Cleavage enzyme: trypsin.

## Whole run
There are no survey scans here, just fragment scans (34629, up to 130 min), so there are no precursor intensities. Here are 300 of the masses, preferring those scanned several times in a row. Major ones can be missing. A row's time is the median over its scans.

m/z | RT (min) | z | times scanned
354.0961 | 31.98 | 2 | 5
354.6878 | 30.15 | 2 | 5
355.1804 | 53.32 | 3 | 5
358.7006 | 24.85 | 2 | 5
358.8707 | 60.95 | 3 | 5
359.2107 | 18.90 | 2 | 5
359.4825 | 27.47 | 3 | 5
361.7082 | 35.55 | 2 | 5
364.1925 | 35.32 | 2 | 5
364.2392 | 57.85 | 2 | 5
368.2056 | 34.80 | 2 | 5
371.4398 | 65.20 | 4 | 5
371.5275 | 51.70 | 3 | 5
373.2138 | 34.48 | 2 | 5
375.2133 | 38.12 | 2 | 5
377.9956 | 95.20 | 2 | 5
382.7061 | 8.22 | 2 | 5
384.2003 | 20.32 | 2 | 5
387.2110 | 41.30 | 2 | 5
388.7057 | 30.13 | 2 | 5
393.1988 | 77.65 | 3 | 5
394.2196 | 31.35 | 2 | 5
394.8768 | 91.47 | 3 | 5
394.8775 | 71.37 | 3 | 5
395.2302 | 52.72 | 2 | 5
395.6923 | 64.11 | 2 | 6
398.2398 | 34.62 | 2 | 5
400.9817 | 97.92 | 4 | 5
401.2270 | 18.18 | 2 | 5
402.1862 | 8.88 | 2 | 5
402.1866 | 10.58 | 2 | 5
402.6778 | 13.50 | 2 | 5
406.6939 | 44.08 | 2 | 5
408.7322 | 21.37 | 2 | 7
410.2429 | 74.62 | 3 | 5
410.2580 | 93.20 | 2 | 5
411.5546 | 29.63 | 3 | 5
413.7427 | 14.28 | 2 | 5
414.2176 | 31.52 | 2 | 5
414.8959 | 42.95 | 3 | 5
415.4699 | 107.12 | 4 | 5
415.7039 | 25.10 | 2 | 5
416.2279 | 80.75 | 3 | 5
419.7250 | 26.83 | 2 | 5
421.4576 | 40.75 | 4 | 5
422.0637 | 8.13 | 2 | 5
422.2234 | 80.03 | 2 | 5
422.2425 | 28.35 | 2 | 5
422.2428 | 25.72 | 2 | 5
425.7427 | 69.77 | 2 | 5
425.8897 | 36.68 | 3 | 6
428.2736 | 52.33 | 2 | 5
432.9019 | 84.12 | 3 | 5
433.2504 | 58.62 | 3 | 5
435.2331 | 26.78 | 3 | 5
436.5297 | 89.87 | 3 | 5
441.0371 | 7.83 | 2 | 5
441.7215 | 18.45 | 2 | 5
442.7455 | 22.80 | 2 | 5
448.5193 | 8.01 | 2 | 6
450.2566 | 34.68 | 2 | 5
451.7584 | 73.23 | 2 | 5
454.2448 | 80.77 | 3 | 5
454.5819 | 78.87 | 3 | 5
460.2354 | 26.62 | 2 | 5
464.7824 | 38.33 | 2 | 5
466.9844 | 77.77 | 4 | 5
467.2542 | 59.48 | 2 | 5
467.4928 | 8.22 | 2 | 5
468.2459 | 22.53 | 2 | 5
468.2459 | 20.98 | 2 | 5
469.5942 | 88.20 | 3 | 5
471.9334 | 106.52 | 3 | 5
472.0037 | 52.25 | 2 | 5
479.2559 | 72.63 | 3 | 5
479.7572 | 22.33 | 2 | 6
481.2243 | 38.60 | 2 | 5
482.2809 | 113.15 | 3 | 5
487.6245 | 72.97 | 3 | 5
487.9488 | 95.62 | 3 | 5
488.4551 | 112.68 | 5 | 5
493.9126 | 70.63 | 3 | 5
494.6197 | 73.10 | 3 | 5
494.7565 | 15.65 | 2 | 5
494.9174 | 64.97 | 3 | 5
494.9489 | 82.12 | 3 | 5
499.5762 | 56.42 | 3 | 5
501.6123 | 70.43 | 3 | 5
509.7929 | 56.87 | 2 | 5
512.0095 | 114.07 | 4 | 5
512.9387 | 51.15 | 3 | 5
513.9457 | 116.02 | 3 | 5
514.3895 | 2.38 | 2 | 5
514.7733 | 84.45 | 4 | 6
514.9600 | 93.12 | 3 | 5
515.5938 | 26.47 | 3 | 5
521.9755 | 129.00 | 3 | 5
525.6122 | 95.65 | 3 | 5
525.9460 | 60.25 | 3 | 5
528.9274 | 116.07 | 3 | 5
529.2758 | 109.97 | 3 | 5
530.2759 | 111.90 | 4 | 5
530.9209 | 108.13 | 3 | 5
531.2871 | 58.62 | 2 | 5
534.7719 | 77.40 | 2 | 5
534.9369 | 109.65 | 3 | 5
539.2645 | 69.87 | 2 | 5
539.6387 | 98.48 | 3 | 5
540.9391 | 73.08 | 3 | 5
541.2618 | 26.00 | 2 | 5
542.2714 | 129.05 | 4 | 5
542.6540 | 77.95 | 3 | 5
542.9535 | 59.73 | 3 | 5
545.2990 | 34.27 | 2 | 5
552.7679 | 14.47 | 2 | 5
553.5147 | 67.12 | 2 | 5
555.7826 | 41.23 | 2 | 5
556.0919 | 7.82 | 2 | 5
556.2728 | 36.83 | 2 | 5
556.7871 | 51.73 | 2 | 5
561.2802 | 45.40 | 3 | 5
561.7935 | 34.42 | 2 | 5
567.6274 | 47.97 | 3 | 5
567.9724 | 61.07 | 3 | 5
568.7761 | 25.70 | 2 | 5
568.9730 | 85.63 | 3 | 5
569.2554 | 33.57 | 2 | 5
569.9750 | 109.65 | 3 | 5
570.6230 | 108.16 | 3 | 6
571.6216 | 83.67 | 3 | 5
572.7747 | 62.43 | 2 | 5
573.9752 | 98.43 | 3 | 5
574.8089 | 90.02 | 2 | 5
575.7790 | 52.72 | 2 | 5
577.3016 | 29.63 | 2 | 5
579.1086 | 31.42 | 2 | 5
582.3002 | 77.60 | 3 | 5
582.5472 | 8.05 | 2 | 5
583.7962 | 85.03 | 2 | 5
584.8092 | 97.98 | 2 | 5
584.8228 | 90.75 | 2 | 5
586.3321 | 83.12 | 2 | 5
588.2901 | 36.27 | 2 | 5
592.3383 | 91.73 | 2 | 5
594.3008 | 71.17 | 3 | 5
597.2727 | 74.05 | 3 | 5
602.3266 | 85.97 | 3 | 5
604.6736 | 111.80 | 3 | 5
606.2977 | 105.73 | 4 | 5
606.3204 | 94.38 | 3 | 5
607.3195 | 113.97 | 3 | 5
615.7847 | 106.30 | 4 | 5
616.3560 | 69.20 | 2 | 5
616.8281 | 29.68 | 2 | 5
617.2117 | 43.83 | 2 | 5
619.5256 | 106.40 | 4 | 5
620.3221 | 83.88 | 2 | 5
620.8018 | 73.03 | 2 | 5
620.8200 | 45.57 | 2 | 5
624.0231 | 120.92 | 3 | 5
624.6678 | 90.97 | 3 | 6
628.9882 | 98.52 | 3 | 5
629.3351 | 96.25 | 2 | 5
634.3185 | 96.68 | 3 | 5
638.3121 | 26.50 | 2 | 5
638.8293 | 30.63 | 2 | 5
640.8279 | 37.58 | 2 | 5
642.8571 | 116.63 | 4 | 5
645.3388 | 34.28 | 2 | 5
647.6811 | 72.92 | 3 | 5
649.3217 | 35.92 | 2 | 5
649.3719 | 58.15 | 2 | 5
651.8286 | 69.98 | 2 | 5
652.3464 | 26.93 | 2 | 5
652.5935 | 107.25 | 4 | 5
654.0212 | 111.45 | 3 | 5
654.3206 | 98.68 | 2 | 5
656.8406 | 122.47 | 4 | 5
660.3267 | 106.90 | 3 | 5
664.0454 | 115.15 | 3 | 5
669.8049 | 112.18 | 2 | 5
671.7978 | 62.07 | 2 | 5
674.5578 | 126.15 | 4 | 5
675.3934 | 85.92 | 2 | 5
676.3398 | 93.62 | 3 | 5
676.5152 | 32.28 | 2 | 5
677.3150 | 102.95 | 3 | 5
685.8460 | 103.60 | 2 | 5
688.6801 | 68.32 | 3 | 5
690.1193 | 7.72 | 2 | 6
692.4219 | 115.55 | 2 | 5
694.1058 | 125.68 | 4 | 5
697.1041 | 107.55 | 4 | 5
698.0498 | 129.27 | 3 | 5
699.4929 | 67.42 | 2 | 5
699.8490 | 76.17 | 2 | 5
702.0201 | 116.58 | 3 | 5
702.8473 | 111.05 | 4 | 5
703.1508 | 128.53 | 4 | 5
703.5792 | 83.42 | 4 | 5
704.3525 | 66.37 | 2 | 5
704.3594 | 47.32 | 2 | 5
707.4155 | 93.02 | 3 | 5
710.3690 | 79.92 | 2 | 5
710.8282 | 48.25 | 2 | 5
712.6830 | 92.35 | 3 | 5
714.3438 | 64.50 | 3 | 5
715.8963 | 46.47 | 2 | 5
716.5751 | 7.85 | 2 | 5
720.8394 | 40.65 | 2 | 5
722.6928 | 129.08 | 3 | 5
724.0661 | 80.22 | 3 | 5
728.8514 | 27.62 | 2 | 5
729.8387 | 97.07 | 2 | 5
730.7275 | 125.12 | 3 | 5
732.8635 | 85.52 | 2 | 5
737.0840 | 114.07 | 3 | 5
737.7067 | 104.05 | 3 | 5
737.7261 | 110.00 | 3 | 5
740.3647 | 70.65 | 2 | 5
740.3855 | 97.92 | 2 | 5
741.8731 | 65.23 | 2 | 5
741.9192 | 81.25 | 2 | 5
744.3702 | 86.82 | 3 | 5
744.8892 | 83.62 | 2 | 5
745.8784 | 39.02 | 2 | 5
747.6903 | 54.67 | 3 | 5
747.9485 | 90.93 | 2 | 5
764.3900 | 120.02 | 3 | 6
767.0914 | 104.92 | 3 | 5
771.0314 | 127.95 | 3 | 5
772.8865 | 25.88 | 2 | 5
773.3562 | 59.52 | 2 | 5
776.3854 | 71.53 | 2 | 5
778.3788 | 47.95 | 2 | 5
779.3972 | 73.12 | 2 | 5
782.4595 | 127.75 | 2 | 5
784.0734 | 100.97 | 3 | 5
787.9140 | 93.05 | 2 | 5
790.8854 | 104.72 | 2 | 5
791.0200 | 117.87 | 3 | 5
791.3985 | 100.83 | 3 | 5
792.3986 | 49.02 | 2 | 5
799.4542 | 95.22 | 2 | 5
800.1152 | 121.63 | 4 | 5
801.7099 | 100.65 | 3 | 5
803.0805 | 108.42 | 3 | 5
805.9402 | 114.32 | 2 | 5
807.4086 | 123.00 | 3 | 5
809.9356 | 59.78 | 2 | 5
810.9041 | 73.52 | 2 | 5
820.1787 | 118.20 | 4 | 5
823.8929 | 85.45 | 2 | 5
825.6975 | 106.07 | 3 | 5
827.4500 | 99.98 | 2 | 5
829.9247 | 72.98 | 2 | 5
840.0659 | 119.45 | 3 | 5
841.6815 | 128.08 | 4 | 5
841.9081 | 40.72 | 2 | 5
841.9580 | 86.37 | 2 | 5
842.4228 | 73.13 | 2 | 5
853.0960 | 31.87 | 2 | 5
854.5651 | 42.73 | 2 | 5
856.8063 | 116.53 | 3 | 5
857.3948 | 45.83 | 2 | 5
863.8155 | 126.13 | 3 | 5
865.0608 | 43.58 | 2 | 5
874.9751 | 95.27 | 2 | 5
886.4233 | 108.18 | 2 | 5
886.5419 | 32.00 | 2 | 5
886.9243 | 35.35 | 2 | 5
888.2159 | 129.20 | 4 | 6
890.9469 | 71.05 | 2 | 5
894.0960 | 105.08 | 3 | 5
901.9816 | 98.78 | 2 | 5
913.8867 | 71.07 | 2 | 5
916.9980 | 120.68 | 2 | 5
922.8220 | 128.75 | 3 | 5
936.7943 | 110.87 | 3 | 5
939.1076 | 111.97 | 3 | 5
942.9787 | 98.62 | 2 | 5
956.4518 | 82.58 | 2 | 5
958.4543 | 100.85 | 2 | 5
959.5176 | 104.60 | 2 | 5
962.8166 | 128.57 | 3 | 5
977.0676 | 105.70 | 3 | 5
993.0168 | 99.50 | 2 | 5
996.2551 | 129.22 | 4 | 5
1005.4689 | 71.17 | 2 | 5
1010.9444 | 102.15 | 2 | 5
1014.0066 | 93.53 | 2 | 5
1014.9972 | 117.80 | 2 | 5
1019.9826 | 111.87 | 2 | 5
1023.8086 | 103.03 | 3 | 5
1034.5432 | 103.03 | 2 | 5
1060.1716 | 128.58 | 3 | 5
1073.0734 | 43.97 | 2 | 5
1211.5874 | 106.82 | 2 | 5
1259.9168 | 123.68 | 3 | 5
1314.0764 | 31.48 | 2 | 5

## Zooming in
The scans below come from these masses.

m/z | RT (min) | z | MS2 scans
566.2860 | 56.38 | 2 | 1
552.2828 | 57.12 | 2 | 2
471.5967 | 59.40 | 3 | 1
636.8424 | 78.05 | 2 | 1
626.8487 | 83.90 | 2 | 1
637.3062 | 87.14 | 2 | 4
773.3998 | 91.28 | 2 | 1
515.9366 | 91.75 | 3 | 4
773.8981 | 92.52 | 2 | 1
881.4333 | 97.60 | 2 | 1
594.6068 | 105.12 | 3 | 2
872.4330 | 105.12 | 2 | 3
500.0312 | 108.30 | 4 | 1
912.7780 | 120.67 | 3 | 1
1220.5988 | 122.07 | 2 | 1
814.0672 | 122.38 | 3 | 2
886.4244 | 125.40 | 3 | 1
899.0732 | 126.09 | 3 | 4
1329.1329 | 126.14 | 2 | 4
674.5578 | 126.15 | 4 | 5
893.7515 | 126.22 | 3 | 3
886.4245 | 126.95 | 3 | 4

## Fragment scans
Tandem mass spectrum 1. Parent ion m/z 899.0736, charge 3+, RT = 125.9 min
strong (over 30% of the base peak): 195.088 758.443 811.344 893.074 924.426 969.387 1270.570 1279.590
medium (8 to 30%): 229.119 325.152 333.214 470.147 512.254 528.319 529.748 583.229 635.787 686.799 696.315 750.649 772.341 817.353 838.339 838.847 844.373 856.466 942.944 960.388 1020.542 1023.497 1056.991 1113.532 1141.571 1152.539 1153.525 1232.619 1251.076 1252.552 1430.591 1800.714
Best candidate: HGC[+57.0215]DILDIVELC[+57.0215]PDFDPSQISVK and a calcium ion in place of two protons (+37.947 Da), position not fixed by the fragments (good)
Explained peaks: 195.088 [b2]; 229.119 [DI internal]; 333.214 [y3]; 470.147 [b4]; 512.254 [b9²⁺]; 583.229 [b5]; 635.787 [y11²⁺]; 696.315 [b6]; 758.443 [y7]; 772.341 [y13²⁺]; 811.344 [b7]; 838.339 [b14²⁺]; 838.847 [b14²⁺ M+1]; 893.074 [precursor-H2O³⁺]; 924.426 [b8]; 942.944 [y16²⁺]; 960.388 [b16-H2O²⁺]; 969.387 [b16²⁺]; 1020.542 [y9]; 1023.497 [b9]; 1056.991 [y18²⁺]; 1113.532 [y19²⁺]; 1152.539 [b10]; 1251.076 [y21²⁺]; 1252.552 [y11-H2O]; 1270.570 [y11]; 1279.590 [y22²⁺]; 1430.591 [y12]

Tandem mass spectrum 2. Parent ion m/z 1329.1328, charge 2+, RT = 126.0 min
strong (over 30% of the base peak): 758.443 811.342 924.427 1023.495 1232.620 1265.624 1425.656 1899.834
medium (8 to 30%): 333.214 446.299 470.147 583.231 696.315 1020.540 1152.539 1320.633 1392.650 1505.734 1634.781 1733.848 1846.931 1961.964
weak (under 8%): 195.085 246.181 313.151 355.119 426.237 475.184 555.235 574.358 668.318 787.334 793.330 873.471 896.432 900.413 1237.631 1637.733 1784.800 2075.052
Against scan 1, this peptide measures about 37.95 Da lighter. Recurring here: scan 1's b6, b7, b8, b9, b10, y3, y7 and y9. Shifted by that mass: that scan's y11 to 1232.620, y12 to 1392.650.
Best candidate: HGC[+57.0215]DILDIVELC[+57.0215]PDFDPSQISVK (firm)
Explained peaks: 246.181 [y2]; 313.151 [PSQ internal]; 333.214 [y3]; 355.119 [b3]; 426.237 [PSQI internal]; 446.299 [y4]; 470.147 [b4]; 475.184 [PDFD internal]; 555.235 [a5]; 574.358 [y5]; 583.231 [b5]; 668.318 [a6]; 696.315 [b6]; 758.443 [y7]; 793.330 [b7-H2O]; 811.342 [b7]; 873.471 [y8]; 896.432 [a8]; 924.427 [b8]; 1020.540 [y9]; 1023.495 [b9]; 1152.539 [b10]; 1232.620 [y11]; 1237.631 [a11]; 1265.624 [b11]; 1320.633 [precursor-NH3²⁺]; 1392.650 [y12]; 1425.656 [b12]; 1505.734 [y13]; 1634.781 [y14]; 1637.733 [b14]; 1733.848 [y15]; 1784.800 [b15]; 1846.931 [y16]; 1899.834 [b16]; 1961.964 [y17]; 2075.052 [y18]

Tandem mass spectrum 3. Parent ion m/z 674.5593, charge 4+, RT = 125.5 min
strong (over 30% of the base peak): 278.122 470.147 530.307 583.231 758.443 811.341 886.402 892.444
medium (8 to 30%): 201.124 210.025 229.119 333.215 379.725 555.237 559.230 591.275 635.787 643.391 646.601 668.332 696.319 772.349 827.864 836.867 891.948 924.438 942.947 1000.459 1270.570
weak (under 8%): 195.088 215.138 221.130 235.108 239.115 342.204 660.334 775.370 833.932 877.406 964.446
Against scan 2, the neutral mass is about 37.96 Da heavier. Shared peaks include that scan's b4, b5, b6, b7, y3 and y7. Shifted by that mass: that scan's y11 to 1270.570.
Best candidate: HGC[+57.0215]DILDIVELC[+57.0215]PDFDPSQISVK, carrying a potassium ion in place of a proton (+37.956 Da) at an undetermined site (good)
Explained peaks: 195.088 [b2]; 201.124 [IS internal]; 215.138 [y4-NH3²⁺]; 229.119 [DI internal]; 333.215 [y3]; 342.204 [DIL internal]; 379.725 [y7²⁺]; 470.147 [b4]; 555.237 [a5]; 583.231 [b5]; 635.787 [y11²⁺]; 696.319 [b6]; 758.443 [y7]; 772.349 [y13²⁺]; 811.341 [b7]; 827.864 [y14-H2O²⁺]; 836.867 [y14²⁺]; 877.406 [y15-H2O²⁺]; 886.402 [y15²⁺]; 942.947 [y16²⁺]; 1000.459 [y17²⁺]; 1270.570 [y11]

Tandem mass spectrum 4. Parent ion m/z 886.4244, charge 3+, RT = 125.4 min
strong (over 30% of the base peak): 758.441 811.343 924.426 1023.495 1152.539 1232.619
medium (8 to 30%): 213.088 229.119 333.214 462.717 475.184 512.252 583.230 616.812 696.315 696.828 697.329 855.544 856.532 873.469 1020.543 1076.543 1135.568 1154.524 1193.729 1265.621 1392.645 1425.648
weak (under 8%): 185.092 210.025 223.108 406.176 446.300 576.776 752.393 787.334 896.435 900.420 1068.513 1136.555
Same neutral mass as scan 2, at another charge. The peaks in common include that scan's b12, y3, y4, y7, y8, y9, y11 and y12.
Best candidate: HGC[+57.0215]DILDIVELC[+57.0215]PDFDPSQISVK (firm)
Explained peaks: 185.092 [PS internal]; 213.088 [PD internal]; 229.119 [DI internal]; 333.214 [y3]; 406.176 [b7²⁺]; 446.300 [y4]; 462.717 [b8²⁺]; 475.184 [PDFD internal]; 512.252 [b9²⁺]; 576.776 [b10²⁺]; 583.230 [b5]; 616.812 [y11²⁺]; 696.315 [b6]; 696.828 [y12²⁺]; 697.329 [y12²⁺ M+1]; 758.441 [y7]; 811.343 [b7]; 873.469 [y8]; 896.435 [a8]; 924.426 [b8]; 1020.543 [y9]; 1023.495 [b9]; 1135.568 [y10]; 1152.539 [b10]; 1154.524 [b20-NH3²⁺]; 1232.619 [y11]; 1265.621 [b11]; 1392.645 [y12]; 1425.648 [b12]

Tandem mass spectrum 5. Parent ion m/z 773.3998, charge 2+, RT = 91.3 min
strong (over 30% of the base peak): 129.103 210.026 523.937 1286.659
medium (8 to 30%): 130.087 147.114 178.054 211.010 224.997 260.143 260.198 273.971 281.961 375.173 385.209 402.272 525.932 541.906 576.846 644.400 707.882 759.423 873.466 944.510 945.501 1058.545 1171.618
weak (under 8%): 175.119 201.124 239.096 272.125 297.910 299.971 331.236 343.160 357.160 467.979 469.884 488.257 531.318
Best candidate: MKDLNANDIEAAIK (firm)
Explained peaks: 129.103 [y1-H2O]; 130.087 [y1-NH3]; 147.114 [y1]; 260.143 [b2]; 260.198 [y2]; 272.125 [EAA internal]; 331.236 [y3]; 343.160 [DLN internal]; 357.160 [b3-H2O]; 375.173 [b3]; 385.209 [IEAA internal]; 402.272 [y4]; 488.257 [b4]; 531.318 [y5]; 644.400 [y6]; 707.882 [y13²⁺]; 759.423 [y7]; 873.466 [y8]; 944.510 [y9]; 1058.545 [y10]; 1171.618 [y11]; 1286.659 [y12]

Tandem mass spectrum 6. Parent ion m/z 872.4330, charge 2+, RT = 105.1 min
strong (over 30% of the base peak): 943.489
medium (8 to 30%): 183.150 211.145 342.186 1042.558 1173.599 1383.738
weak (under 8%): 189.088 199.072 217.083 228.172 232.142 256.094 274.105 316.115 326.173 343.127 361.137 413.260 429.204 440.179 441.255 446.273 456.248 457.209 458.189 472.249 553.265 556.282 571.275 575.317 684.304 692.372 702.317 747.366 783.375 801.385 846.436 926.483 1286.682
Best candidate: DTGSPIMVPVGDETLGR (firm)
Explained peaks: 183.150 [PI-CO internal]; 189.088 [a2]; 199.072 [b2-H2O]; 211.145 [PI internal]; 217.083 [b2]; 232.142 [y2]; 256.094 [b3-H2O]; 274.105 [b3]; 342.186 [PIM internal]; 343.127 [b4-H2O]; 361.137 [b4]; 440.179 [b5-H2O]; 441.255 [PIMV internal]; 446.273 [y4]; 458.189 [b5]; 472.249 [y9²⁺]; 553.265 [b6-H2O]; 571.275 [b6]; 575.317 [y5]; 684.304 [b7-H2O]; 692.372 [y13²⁺]; 702.317 [b7]; 747.366 [y7]; 783.375 [b8-H2O]; 801.385 [b8]; 846.436 [y8]; 943.489 [y9]; 1042.558 [y10]; 1173.599 [y11]; 1286.682 [y12]; 1383.738 [y13]

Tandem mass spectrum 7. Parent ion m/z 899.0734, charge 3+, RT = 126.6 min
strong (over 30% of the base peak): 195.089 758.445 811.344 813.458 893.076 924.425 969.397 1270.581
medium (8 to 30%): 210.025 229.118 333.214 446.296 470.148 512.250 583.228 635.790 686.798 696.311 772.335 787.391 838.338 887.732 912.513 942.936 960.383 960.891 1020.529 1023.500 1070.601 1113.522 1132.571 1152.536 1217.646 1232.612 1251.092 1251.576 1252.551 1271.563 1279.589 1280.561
The same precursor as scan 1. Recurring here: that scan's y7, y9, y11, y11²⁺, y13²⁺, y16²⁺, y19²⁺ and y22²⁺.
Best candidate: HGC[+57.0215]DILDIVELC[+57.0215]PDFDPSQISVK plus a calcium ion in place of two protons (+37.947 Da), site not determined (good)
Explained peaks: 195.089 [b2]; 229.118 [DI internal]; 333.214 [y3]; 446.296 [y4]; 470.148 [b4]; 512.250 [b9²⁺]; 583.228 [b5]; 635.790 [y11²⁺]; 696.311 [b6]; 758.445 [y7]; 772.335 [y13²⁺]; 811.344 [b7]; 838.338 [b14²⁺]; 893.076 [precursor-H2O³⁺]; 924.425 [b8]; 942.936 [y16²⁺]; 960.383 [b16-H2O²⁺]; 960.891 [b16-H2O²⁺ M+1]; 969.397 [b16²⁺]; 1020.529 [y9]; 1023.500 [b9]; 1113.522 [y19²⁺]; 1152.536 [b10]; 1252.551 [y11-H2O]; 1270.581 [y11]; 1279.589 [y22²⁺]

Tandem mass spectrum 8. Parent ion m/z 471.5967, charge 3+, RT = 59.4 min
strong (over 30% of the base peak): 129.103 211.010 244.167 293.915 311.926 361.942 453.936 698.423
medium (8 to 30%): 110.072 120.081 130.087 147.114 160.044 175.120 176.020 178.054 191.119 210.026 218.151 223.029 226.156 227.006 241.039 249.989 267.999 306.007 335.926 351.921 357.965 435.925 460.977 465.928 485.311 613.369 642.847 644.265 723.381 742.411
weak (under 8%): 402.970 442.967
Best candidate: KEGDKLEGAGPIAK (fair); else KEGDKLEGAGPLAK (speculative)
Mass alone cannot separate the I and L versions.
Explained peaks for the first candidate: 129.103 [y1-H2O]; 130.087 [y1-NH3]; 147.114 [y1]; 218.151 [y2]; 465.928 [precursor-NH3³⁺]; 485.311 [y5]; 613.369 [y7]; 642.847 [y13²⁺]; 742.411 [y8]

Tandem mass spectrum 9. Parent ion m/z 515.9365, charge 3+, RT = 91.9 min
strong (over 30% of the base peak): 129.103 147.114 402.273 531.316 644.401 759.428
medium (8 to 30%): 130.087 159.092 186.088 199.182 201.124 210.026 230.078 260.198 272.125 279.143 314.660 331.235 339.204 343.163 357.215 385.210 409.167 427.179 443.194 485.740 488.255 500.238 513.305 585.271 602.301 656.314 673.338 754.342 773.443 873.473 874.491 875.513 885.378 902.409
Same neutral mass as scan 5, at another charge. The peaks in common include scan 5's y1, y2, y3, y4, y5, y6, y7 and y8.
Best candidate: MKDLNANDIEAAIK (firm)
Explained peaks: 129.103 [y1-H2O]; 130.087 [y1-NH3]; 147.114 [y1]; 186.088 [NA internal]; 230.078 [ND internal]; 260.198 [y2]; 272.125 [EAA internal]; 331.235 [y3]; 343.163 [DLN internal]; 357.215 [KDL internal]; 385.210 [IEAA internal]; 402.273 [y4]; 443.194 [b8-NH3²⁺]; 488.255 [b4]; 513.305 [y5-H2O]; 531.316 [y5]; 585.271 [b5-NH3]; 602.301 [b5]; 644.401 [y6]; 656.314 [b6-NH3]; 673.338 [b6]; 759.428 [y7]; 873.473 [y8]; 885.378 [b8-NH3]; 902.409 [b8]

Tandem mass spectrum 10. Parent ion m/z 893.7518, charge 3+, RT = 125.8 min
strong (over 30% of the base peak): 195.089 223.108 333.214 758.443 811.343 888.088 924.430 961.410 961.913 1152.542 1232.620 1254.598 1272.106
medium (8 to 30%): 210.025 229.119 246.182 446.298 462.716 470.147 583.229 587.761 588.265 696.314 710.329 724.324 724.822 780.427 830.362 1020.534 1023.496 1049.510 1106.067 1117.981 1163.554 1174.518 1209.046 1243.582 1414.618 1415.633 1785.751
Against scan 4, this peptide measures about 21.98 Da heavier. Recurring here: that scan's b8, b8²⁺, b9, b10, y3, y4, y7 and y9. Shifted by that mass: that scan's y11 to 1254.598, y12 to 1414.618.
Best candidate: HGC[+57.0215]DILDIVELC[+57.0215]PDFDPSQISVK + a sodium ion in place of a proton (+21.982 Da) (site open) (good)
Explained peaks: 195.089 [b2]; 229.119 [DI internal]; 246.182 [y2]; 333.214 [y3]; 446.298 [y4]; 462.716 [b8²⁺]; 470.147 [b4]; 583.229 [b5]; 696.314 [b6]; 758.443 [y7]; 811.343 [b7]; 830.362 [b14²⁺]; 888.088 [precursor-NH3³⁺]; 924.430 [b8]; 961.410 [b16²⁺]; 961.913 [b16²⁺ M+1]; 1020.534 [y9]; 1023.496 [b9]; 1152.542 [b10]; 1254.598 [y11]; 1414.618 [y12]; 1415.633 [y12 M+1]

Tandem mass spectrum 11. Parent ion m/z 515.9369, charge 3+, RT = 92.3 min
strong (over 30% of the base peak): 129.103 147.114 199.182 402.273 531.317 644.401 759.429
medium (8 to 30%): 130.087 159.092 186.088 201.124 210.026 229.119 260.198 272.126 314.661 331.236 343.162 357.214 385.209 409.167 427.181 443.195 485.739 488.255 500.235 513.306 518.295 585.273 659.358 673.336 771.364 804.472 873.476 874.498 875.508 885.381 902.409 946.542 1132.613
The same precursor as scan 9 and at about the same time. The peaks in common include that scan's y1, y2, y3, y4, y5, y6, y7 and y8.
Best candidate: MKDLNANDIEAAIK (firm)
Explained peaks: 129.103 [y1-H2O]; 130.087 [y1-NH3]; 147.114 [y1]; 186.088 [NA internal]; 201.124 [DL-CO internal]; 229.119 [DL internal]; 260.198 [y2]; 272.126 [EAA internal]; 331.236 [y3]; 343.162 [DLN internal]; 357.214 [KDL internal]; 385.209 [IEAA internal]; 402.273 [y4]; 443.195 [b8-NH3²⁺]; 488.255 [b4]; 513.306 [y5-H2O]; 531.317 [y5]; 585.273 [b5-NH3]; 644.401 [y6]; 673.336 [b6]; 759.429 [y7]; 873.476 [y8]; 885.381 [b8-NH3]; 902.409 [b8]

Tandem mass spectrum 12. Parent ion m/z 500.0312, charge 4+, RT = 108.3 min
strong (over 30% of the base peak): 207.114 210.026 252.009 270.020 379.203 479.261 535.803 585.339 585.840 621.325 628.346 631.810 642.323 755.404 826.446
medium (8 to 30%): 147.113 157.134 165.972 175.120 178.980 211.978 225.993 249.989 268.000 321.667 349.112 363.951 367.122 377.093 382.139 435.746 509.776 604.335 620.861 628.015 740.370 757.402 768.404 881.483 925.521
Best candidate: LAARDDLAVLSIPEAERR with an M+2 precursor (firm)
Explained peaks: 157.134 [a2]; 175.120 [y1]; 321.667 [b6²⁺]; 379.203 [y6²⁺]; 435.746 [y7²⁺]; 479.261 [y8²⁺]; 535.803 [y9²⁺]; 585.339 [y10²⁺]; 585.840 [y10²⁺ M+1]; 604.335 [y16³⁺]; 620.861 [y11²⁺]; 628.015 [y17³⁺]; 628.346 [y17³⁺ M+1]; 642.323 [b6]; 740.370 [y6-NH3]; 755.404 [b7]; 757.402 [y6]; 826.446 [b8]; 925.521 [b9]

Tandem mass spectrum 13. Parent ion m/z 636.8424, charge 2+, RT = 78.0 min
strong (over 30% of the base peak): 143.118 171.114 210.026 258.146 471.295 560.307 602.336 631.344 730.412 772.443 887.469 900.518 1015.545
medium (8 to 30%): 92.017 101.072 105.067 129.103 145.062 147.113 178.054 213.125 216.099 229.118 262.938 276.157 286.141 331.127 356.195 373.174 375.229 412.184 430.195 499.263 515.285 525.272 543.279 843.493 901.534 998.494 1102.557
Best candidate: SGIDGLVAGQVEK (firm)
Explained peaks: 101.072 [immonium Q]; 129.103 [y1-H2O]; 145.062 [b2]; 147.113 [y1]; 229.118 [ID internal]; 258.146 [b3]; 276.157 [y2]; 286.141 [GID internal]; 356.195 [VAGQ internal]; 373.174 [b4]; 375.229 [y3]; 412.184 [b5-H2O]; 430.195 [b5]; 515.285 [a6]; 525.272 [b6-H2O]; 543.279 [b6]; 560.307 [y5]; 631.344 [y6]; 730.412 [y7]; 843.493 [y8]; 900.518 [y9]; 1015.545 [y10]
Likely interfering peptide: GLSQDGIMPGGLK, charge 2, m/z 636.84; its peaks: 171.114 [b2]; 471.295 [y5]; 602.336 [y6]; 772.443 [y8]; 887.469 [y9]; 1102.557 [y11]

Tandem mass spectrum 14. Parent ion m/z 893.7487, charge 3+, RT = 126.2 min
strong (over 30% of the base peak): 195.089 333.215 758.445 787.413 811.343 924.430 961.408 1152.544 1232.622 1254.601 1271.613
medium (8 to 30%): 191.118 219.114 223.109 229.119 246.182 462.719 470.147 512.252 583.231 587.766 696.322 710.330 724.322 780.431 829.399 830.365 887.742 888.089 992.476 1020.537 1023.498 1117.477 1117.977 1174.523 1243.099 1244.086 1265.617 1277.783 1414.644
Same precursor as scan 10 and at about the same time. A modification may sit on another residue here, which would move the fragments between the two sites. Recurring here: that scan's b8²⁺, b9, b14²⁺, b16²⁺, y2, y3, y7 and y9.
Best candidate: HGC[+57.0215]DILDIVELC[+57.0215]PDFDPSQISVK and a sodium ion in place of a proton (+21.982 Da), position not fixed by the fragments (good)
Explained peaks: 195.089 [b2]; 229.119 [DI internal]; 246.182 [y2]; 333.215 [y3]; 462.719 [b8²⁺]; 470.147 [b4]; 512.252 [b9²⁺]; 583.231 [b5]; 587.766 [b10²⁺]; 696.322 [b6]; 724.322 [b12²⁺]; 758.445 [y7]; 811.343 [b7]; 830.365 [b14²⁺]; 888.089 [precursor-NH3³⁺]; 924.430 [b8]; 961.408 [b16²⁺]; 992.476 [y17²⁺]; 1020.537 [y9]; 1023.498 [b9]; 1117.477 [b19²⁺]; 1117.977 [b19²⁺ M+1]; 1174.523 [b10]; 1232.622 [y11]; 1243.099 [y21²⁺]

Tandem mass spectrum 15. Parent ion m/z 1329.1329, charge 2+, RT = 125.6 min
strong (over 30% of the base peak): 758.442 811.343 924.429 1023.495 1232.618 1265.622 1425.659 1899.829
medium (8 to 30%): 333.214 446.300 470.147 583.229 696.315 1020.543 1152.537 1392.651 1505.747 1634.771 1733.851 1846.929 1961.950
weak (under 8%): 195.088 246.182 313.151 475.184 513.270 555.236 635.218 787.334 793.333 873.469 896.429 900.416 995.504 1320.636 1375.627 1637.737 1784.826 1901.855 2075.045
Same neutral mass as scan 4, at another charge and at about the same time. Shared peaks include that scan's b12, y3, y4, y7, y8, y9, y11 and y12.
Best candidate: HGC[+57.0215]DILDIVELC[+57.0215]PDFDPSQISVK (firm)
Explained peaks: 195.088 [b2]; 246.182 [y2]; 313.151 [PSQ internal]; 333.214 [y3]; 446.300 [y4]; 470.147 [b4]; 475.184 [PDFD internal]; 513.270 [PSQIS internal]; 555.236 [a5]; 583.229 [b5]; 696.315 [b6]; 758.442 [y7]; 793.333 [b7-H2O]; 811.343 [b7]; 873.469 [y8]; 896.429 [a8]; 924.429 [b8]; 995.504 [a9]; 1020.543 [y9]; 1023.495 [b9]; 1152.537 [b10]; 1232.618 [y11]; 1265.622 [b11]; 1320.636 [precursor-NH3²⁺]; 1375.627 [y12-NH3]; 1392.651 [y12]; 1425.659 [b12]; 1505.747 [y13]; 1634.771 [y14]; 1637.737 [b14]; 1733.851 [y15]; 1846.929 [y16]; 1899.829 [b16]; 1961.950 [y17]; 2075.045 [y18]

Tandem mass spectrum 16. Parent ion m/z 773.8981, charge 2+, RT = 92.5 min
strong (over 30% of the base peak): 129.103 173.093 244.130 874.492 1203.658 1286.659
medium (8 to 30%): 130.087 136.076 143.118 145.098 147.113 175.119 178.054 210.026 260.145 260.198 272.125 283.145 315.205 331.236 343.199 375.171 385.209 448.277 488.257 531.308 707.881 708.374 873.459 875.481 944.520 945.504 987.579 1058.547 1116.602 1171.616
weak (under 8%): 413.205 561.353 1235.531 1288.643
Best candidate: MKDLNANDIEAAIK with an M+1 precursor (good)
Explained peaks: 129.103 [y1-H2O]; 130.087 [y1-NH3]; 147.113 [y1]; 260.145 [b2]; 260.198 [y2]; 272.125 [EAA internal]; 331.236 [y3]; 375.171 [b3]; 385.209 [IEAA internal]; 488.257 [b4]; 531.308 [y5]; 707.881 [y13²⁺]; 873.459 [y8]; 944.520 [y9]; 1058.547 [y10]; 1171.616 [y11]; 1286.659 [y12]

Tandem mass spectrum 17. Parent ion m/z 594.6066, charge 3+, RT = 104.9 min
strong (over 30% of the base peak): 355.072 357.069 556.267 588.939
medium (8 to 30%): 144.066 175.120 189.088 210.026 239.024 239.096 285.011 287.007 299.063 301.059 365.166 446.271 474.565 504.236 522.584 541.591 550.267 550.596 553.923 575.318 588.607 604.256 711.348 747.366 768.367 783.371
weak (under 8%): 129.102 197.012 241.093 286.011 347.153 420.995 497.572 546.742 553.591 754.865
Best candidate: DTGSPIMVPVGDETLGR, carrying a calcium ion in place of two protons (+37.947 Da) at an undetermined site (tentative)
Explained peaks: 175.120 [y1]; 189.088 [a2]; 446.271 [y4]; 522.584 [y15³⁺]; 556.267 [y16³⁺]; 575.318 [y5]; 588.607 [precursor-H2O³⁺]; 588.939 [precursor-NH3³⁺]; 711.348 [y13²⁺]; 754.865 [y14²⁺]; 783.371 [y15²⁺]

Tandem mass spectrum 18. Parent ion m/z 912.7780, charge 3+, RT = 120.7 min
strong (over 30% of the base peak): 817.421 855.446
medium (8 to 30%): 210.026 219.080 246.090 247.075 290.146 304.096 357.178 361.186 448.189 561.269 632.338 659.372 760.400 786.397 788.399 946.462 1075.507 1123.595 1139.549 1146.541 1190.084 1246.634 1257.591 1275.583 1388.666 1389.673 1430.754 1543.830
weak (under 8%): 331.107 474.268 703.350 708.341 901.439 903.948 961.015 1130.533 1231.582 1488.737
Best candidate: STC[+57.0215]VLFGDGAGALVLEAEEGQGTIADR (firm)
Explained peaks: 290.146 [y2]; 331.107 [b3-H2O]; 361.186 [y3]; 448.189 [b4]; 474.268 [y4]; 561.269 [b5]; 632.338 [y6]; 708.341 [b6]; 760.400 [y7]; 817.421 [y8]; 946.462 [y9]; 1075.507 [y10]; 1146.541 [y11]; 1231.582 [b13-H2O]; 1257.591 [y12-H2O]; 1275.583 [y12]; 1388.666 [y13]; 1389.673 [y13 M+1]
Likely interfering peptide: DMGSTPDLMFVIDTNKEAIAIQEAK, charge 3, m/z 913.12; its peaks: 247.075 [b2]; 304.096 [b3]; 659.372 [y6]; 1430.754 [y13]; 1543.830 [y14]

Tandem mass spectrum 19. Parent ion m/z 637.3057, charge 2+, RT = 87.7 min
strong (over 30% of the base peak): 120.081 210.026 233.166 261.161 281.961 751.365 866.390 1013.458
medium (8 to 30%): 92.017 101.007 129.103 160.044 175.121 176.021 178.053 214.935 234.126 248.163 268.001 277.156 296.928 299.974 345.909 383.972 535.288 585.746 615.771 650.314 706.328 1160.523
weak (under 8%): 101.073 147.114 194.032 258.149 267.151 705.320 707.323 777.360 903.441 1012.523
Best candidate: IFFDTDSSSVR (firm)
Explained peaks: 120.081 [immonium F]; 175.121 [y1]; 233.166 [a2]; 261.161 [b2]; 535.288 [y5]; 650.314 [y6]; 751.365 [y7]; 866.390 [y8]; 1013.458 [y9]; 1160.523 [y10]

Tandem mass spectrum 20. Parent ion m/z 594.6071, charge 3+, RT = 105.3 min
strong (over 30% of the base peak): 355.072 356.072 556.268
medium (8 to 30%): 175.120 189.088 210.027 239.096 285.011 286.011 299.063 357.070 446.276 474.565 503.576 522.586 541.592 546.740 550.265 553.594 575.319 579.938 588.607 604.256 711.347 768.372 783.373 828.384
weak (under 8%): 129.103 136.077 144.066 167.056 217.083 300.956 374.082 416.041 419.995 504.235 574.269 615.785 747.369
Best candidate: DTGSPIMVPVGDETLGR with a calcium ion in place of two protons (+37.947 Da) (unlocalised) (tentative)
Explained peaks: 175.120 [y1]; 189.088 [a2]; 217.083 [b2]; 446.276 [y4]; 503.576 [y14³⁺]; 522.586 [y15³⁺]; 556.268 [y16³⁺]; 575.319 [y5]; 588.607 [precursor-H2O³⁺]; 711.347 [y13²⁺]; 783.373 [y15²⁺]

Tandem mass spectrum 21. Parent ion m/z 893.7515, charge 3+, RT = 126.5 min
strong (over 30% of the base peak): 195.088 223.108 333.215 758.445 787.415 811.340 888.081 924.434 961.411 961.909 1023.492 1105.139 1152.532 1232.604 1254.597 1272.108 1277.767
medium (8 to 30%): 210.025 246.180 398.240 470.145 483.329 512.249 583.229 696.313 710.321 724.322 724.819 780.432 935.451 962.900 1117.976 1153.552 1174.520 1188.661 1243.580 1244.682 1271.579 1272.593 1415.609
Same precursor as scan 10. A modification may sit on another residue here, which would move the fragments between the two sites. Recurring here: scan 10's b6, b7, b8, b9, b16²⁺, y2, y3 and y7.
Best candidate: HGC[+57.0215]DILDIVELC[+57.0215]PDFDPSQISVK and a sodium ion in place of a proton (+21.982 Da), position not fixed by the fragments (good)
Explained peaks: 195.088 [b2]; 246.180 [y2]; 333.215 [y3]; 470.145 [b4]; 512.249 [b9²⁺]; 583.229 [b5]; 696.313 [b6]; 724.322 [b12²⁺]; 724.819 [b12²⁺ M+1]; 758.445 [y7]; 811.340 [b7]; 888.081 [precursor-NH3³⁺]; 924.434 [b8]; 961.411 [b16²⁺]; 961.909 [b16²⁺ M+1]; 1023.492 [b9]; 1174.520 [b10]; 1232.604 [y11]; 1271.579 [y22²⁺]

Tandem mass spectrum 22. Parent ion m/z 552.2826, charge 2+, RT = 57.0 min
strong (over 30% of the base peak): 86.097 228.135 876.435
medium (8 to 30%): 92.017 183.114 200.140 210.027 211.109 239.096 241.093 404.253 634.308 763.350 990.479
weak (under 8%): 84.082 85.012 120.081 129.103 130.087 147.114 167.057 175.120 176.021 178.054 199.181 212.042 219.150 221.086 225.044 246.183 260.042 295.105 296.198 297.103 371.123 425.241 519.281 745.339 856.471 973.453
Best candidate: INIEDDGTVK (firm)
Explained peaks: 84.082 [immonium K-NH3]; 86.097 [immonium L/I]; 129.103 [y1-H2O]; 130.087 [y1-NH3]; 147.114 [y1]; 200.140 [a2]; 211.109 [b2-NH3]; 228.135 [b2]; 246.183 [y2]; 404.253 [y4]; 519.281 [y5]; 634.308 [y6]; 745.339 [y7-H2O]; 763.350 [y7]; 876.435 [y8]; 973.453 [y9-NH3]; 990.479 [y9]

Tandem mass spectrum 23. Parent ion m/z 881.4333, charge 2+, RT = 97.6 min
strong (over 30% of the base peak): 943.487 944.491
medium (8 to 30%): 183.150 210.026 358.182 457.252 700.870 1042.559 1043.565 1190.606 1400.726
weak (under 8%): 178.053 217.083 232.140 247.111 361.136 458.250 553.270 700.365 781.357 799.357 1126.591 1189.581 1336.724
Best candidate: DTGSPIM[+15.9949]VPVGDETLGR with an M+2 precursor (good)
Explained peaks: 217.083 [b2]; 232.140 [y2]; 358.182 [PIM[+15.9949] internal]; 361.136 [b4]; 457.252 [PIM[+15.9949]V internal]; 553.270 [b6-H2O]; 700.365 [y13²⁺]; 700.870 [y13²⁺ M+1]; 799.357 [b8-H2O]; 943.487 [y9]; 944.491 [y9 M+1]; 1042.559 [y10]; 1043.565 [y10 M+1]; 1189.581 [y11]

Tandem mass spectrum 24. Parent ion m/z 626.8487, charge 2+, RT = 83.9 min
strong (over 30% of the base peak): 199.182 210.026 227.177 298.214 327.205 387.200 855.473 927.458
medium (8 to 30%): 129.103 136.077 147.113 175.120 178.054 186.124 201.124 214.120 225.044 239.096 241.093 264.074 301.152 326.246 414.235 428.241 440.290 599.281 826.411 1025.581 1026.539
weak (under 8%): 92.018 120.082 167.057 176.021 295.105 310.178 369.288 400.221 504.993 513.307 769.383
Best candidate: LLVTGGLPDPDR (firm)
Explained peaks: 175.120 [y1]; 199.182 [a2]; 201.124 [VT internal]; 227.177 [b2]; 326.246 [b3]; 387.200 [y3]; 599.281 [y5]; 769.383 [y7]; 826.411 [y8]; 927.458 [y9]

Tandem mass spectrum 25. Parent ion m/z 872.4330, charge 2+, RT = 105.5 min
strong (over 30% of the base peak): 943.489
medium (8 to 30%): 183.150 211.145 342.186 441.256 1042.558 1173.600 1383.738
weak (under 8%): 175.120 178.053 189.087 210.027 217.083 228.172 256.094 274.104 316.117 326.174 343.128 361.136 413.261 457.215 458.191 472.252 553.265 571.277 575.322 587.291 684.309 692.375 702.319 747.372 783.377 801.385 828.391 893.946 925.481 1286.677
Same precursor as scan 6 and at about the same time. Shared peaks include that scan's y7, y9, y9²⁺, y10, y11, y12, y13 and y13²⁺.
Best candidate: DTGSPIMVPVGDETLGR (firm)
Explained peaks: 175.120 [y1]; 183.150 [PI-CO internal]; 189.087 [a2]; 211.145 [PI internal]; 217.083 [b2]; 256.094 [b3-H2O]; 274.104 [b3]; 342.186 [PIM internal]; 343.128 [b4-H2O]; 361.136 [b4]; 441.256 [PIMV internal]; 458.191 [b5]; 472.252 [y9²⁺]; 553.265 [b6-H2O]; 571.277 [b6]; 575.322 [y5]; 684.309 [b7-H2O]; 692.375 [y13²⁺]; 702.319 [b7]; 747.372 [y7]; 783.377 [b8-H2O]; 801.385 [b8]; 925.481 [y9-H2O]; 943.489 [y9]; 1042.558 [y10]; 1173.600 [y11]; 1286.677 [y12]; 1383.738 [y13]

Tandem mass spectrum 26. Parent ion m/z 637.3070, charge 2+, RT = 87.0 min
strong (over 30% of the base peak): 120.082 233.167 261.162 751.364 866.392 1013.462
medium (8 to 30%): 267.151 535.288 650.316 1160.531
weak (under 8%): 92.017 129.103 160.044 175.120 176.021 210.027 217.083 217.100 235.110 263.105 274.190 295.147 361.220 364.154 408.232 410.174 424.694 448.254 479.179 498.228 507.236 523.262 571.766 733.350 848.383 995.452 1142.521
Same precursor as scan 19. Recurring here: scan 19's b2, y1, y5, y6, y7, y8, y9 and y10.
Best candidate: IFFDTDSSSVR (firm)
Explained peaks: 120.082 [immonium F]; 175.120 [y1]; 217.083 [DT internal]; 233.167 [a2]; 235.110 [FD-CO internal]; 261.162 [b2]; 263.105 [FD internal]; 267.151 [FF-CO internal]; 274.190 [y2]; 295.147 [FF internal]; 361.220 [y3]; 364.154 [FDT internal]; 408.232 [b3]; 410.174 [FFD internal]; 424.694 [y8-H2O²⁺]; 448.254 [y4]; 479.179 [FDTD internal]; 498.228 [y9-H2O²⁺]; 507.236 [y9²⁺]; 523.262 [b4]; 535.288 [y5]; 571.766 [y10-H2O²⁺]; 650.316 [y6]; 733.350 [y7-H2O]; 751.364 [y7]; 848.383 [y8-H2O]; 866.392 [y8]; 995.452 [y9-H2O]; 1013.462 [y9]; 1142.521 [y10-H2O]; 1160.531 [y10]

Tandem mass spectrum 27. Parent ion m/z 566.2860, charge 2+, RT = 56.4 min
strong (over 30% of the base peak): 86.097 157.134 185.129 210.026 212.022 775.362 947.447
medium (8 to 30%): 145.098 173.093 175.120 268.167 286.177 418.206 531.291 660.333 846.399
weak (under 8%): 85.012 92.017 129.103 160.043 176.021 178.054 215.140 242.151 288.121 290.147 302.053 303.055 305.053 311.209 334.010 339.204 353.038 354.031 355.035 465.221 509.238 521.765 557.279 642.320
Best candidate: AITADELQDR (firm)
Explained peaks: 86.097 [immonium L/I]; 145.098 [TA-CO internal]; 157.134 [a2]; 173.093 [TA internal]; 175.120 [y1]; 185.129 [b2]; 215.140 [IT internal]; 242.151 [LQ internal]; 268.167 [b3-H2O]; 286.177 [b3]; 288.121 [TAD internal]; 290.147 [y2]; 339.204 [b4-H2O]; 418.206 [y3]; 465.221 [y8-H2O²⁺]; 521.765 [y9-H2O²⁺]; 531.291 [y4]; 557.279 [precursor-H2O²⁺]; 642.320 [y5-H2O]; 660.333 [y5]; 775.362 [y6]; 846.399 [y7]; 947.447 [y8]

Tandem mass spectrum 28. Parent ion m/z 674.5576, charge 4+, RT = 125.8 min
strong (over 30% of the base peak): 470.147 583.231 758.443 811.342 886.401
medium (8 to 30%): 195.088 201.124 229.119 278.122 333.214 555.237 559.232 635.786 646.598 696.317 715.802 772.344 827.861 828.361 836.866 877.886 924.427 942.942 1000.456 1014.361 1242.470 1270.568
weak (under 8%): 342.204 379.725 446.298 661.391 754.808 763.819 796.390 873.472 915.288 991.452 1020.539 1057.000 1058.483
The same neutral mass as scan 1, at another charge and at about the same time. Shared peaks include scan 1's y3, y7, y9, y11, y11²⁺, y13²⁺, y16²⁺ and y18²⁺.
Best candidate: HGC[+57.0215]DILDIVELC[+57.0215]PDFDPSQISVK with a calcium ion in place of two protons (+37.947 Da) (unlocalised) (good)
Explained peaks: 195.088 [b2]; 201.124 [IS internal]; 229.119 [DI internal]; 333.214 [y3]; 342.204 [DIL internal]; 379.725 [y7²⁺]; 446.298 [y4]; 470.147 [b4]; 555.237 [a5]; 583.231 [b5]; 635.786 [y11²⁺]; 661.391 [y6]; 696.317 [b6]; 715.802 [y12²⁺]; 758.443 [y7]; 772.344 [y13²⁺]; 811.342 [b7]; 827.861 [y14-H2O²⁺]; 828.361 [y14-H2O²⁺ M+1]; 836.866 [y14²⁺]; 873.472 [y8]; 877.886 [y15-NH3²⁺]; 886.401 [y15²⁺]; 924.427 [b8]; 942.942 [y16²⁺]; 991.452 [y17-H2O²⁺]; 1000.456 [y17²⁺]; 1020.539 [y9]; 1057.000 [y18²⁺]; 1270.568 [y11]

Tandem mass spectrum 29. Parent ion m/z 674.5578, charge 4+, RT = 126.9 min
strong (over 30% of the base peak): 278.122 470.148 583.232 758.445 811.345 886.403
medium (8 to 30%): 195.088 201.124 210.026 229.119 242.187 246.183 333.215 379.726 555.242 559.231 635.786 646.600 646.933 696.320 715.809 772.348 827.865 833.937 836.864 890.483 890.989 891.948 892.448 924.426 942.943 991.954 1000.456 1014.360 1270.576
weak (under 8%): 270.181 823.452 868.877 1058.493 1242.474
Same precursor as scan 28. Recurring here: that scan's y11, y11²⁺, y12²⁺, y13²⁺, y14²⁺, y15²⁺, y16²⁺ and y17²⁺.
Best candidate: HGC[+57.0215]DILDIVELC[+57.0215]PDFDPSQISVK with a calcium ion in place of two protons (+37.947 Da); the site is not settled (good)
Explained peaks: 195.088 [b2]; 201.124 [IS internal]; 229.119 [DI internal]; 246.183 [y2]; 333.215 [y3]; 379.726 [y7²⁺]; 470.148 [b4]; 583.232 [b5]; 635.786 [y11²⁺]; 696.320 [b6]; 715.809 [y12²⁺]; 758.445 [y7]; 772.348 [y13²⁺]; 811.345 [b7]; 827.865 [y14-H2O²⁺]; 836.864 [y14²⁺]; 886.403 [y15²⁺]; 924.426 [b8]; 942.943 [y16²⁺]; 991.954 [y17-NH3²⁺]; 1000.456 [y17²⁺]; 1270.576 [y11]

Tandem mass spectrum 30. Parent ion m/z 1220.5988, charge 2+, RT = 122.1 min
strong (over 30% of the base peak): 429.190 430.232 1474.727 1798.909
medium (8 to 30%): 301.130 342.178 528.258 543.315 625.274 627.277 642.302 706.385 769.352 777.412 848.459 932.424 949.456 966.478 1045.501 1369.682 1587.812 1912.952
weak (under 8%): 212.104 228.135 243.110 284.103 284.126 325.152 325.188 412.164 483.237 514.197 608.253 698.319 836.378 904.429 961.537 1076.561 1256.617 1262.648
Best candidate: WNQVNPNLPDWDIAAYIPGEK (firm)
Explained peaks: 212.104 [NP internal]; 228.135 [QV internal]; 243.110 [NQ internal]; 284.103 [b2-NH3]; 284.126 [PGE internal]; 301.130 [b2]; 325.188 [PNL internal]; 342.178 [NQV internal]; 412.164 [b3-NH3]; 429.190 [b3]; 430.232 [y4]; 514.197 [PDWD internal]; 528.258 [b4]; 543.315 [y5]; 625.274 [b5-NH3]; 627.277 [PDWDI internal]; 642.302 [b5]; 698.319 [PDWDIA internal]; 706.385 [y6]; 777.412 [y7]; 836.378 [b7-NH3]; 848.459 [y8]; 949.456 [b8-NH3]; 961.537 [y9]; 966.478 [b8]; 1076.561 [y10]; 1262.648 [y11]; 1474.727 [y13]; 1587.812 [y14]; 1798.909 [y16]; 1912.952 [y17]

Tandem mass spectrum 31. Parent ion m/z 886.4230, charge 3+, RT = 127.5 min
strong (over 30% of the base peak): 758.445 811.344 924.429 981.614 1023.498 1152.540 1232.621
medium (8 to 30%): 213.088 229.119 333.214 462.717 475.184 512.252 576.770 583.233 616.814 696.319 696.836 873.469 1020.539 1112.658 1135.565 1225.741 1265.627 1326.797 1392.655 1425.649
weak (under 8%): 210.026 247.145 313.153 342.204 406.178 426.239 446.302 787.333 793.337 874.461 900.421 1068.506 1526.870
The same neutral mass as scan 2, at another charge. The peaks in common include scan 2's b12, y3, y4, y7, y8, y9, y11 and y12.
Best candidate: HGC[+57.0215]DILDIVELC[+57.0215]PDFDPSQISVK (firm)
Explained peaks: 213.088 [PD internal]; 229.119 [DI internal]; 313.153 [PSQ internal]; 333.214 [y3]; 342.204 [DIL internal]; 406.178 [b7²⁺]; 426.239 [PSQI internal]; 446.302 [y4]; 462.717 [b8²⁺]; 475.184 [PDFD internal]; 512.252 [b9²⁺]; 576.770 [b10²⁺]; 583.233 [b5]; 616.814 [y11²⁺]; 696.319 [b6]; 696.836 [y12²⁺]; 758.445 [y7]; 793.337 [b7-H2O]; 811.344 [b7]; 873.469 [y8]; 924.429 [b8]; 1020.539 [y9]; 1023.498 [b9]; 1135.565 [y10]; 1152.540 [b10]; 1232.621 [y11]; 1265.627 [b11]; 1392.655 [y12]; 1425.649 [b12]

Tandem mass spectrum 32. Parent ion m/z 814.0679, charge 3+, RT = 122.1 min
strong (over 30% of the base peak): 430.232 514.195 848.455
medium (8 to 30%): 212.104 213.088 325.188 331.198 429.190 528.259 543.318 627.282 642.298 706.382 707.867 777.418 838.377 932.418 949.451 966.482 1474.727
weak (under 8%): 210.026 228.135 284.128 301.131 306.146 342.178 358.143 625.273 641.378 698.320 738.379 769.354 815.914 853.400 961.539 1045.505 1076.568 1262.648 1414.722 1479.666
The same neutral mass as scan 30, in a different charge state and at about the same time. Shared peaks include scan 30's y5, y6, y7, y8, y9, y10, y11 and y13.
Best candidate: WNQVNPNLPDWDIAAYIPGEK (firm)
Explained peaks: 212.104 [NP internal]; 213.088 [PD internal]; 228.135 [QV internal]; 284.128 [PGE internal]; 301.131 [b2]; 306.146 [AAY internal]; 325.188 [PNL internal]; 342.178 [NQV internal]; 429.190 [b3]; 430.232 [y4]; 514.195 [PDWD internal]; 528.259 [b4]; 543.318 [y5]; 625.273 [b5-NH3]; 627.282 [PDWDI internal]; 642.298 [b5]; 698.320 [PDWDIA internal]; 706.382 [y6]; 777.418 [y7]; 848.455 [y8]; 853.400 [b7]; 949.451 [b8-NH3]; 961.539 [y9]; 966.482 [b8]; 1076.568 [y10]; 1262.648 [y11]; 1474.727 [y13]; 1479.666 [b12]

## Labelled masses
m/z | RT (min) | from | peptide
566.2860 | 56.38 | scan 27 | AITADELQDR
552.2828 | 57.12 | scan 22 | INIEDDGTVK
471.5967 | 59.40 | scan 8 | KEGDKLEGAGPIAK (I or L uncertain)
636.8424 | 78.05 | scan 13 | SGIDGLVAGQVEK
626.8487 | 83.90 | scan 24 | LLVTGGLPDPDR
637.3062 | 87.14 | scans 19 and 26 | IFFDTDSSSVR
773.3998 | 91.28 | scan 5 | MKDLNANDIEAAIK
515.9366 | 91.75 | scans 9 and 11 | MKDLNANDIEAAIK
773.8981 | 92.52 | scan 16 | MKDLNANDIEAAIK with an M+1 precursor
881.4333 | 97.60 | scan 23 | DTGSPIM[+15.9949]VPVGDETLGR with an M+2 precursor
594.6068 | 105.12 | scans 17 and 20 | DTGSPIMVPVGDETLGR + a calcium ion in place of two protons (+37.947 Da) (site open) (only a guess)
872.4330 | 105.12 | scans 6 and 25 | DTGSPIMVPVGDETLGR
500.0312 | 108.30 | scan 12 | LAARDDLAVLSIPEAERR with an M+2 precursor
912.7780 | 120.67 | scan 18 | STC[+57.0215]VLFGDGAGALVLEAEEGQGTIADR
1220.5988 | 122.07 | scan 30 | WNQVNPNLPDWDIAAYIPGEK
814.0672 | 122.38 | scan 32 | WNQVNPNLPDWDIAAYIPGEK
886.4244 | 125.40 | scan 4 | HGC[+57.0215]DILDIVELC[+57.0215]PDFDPSQISVK
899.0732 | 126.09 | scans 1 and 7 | HGC[+57.0215]DILDIVELC[+57.0215]PDFDPSQISVK with a calcium ion in place of two protons (+37.947 Da); the site is not settled
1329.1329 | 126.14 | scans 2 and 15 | HGC[+57.0215]DILDIVELC[+57.0215]PDFDPSQISVK
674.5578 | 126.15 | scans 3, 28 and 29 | HGC[+57.0215]DILDIVELC[+57.0215]PDFDPSQISVK, carrying a calcium ion in place of two protons (+37.947 Da) at an undetermined site
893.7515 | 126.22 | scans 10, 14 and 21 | HGC[+57.0215]DILDIVELC[+57.0215]PDFDPSQISVK with a sodium ion in place of a proton (+21.982 Da) (unlocalised)
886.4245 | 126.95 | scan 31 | HGC[+57.0215]DILDIVELC[+57.0215]PDFDPSQISVK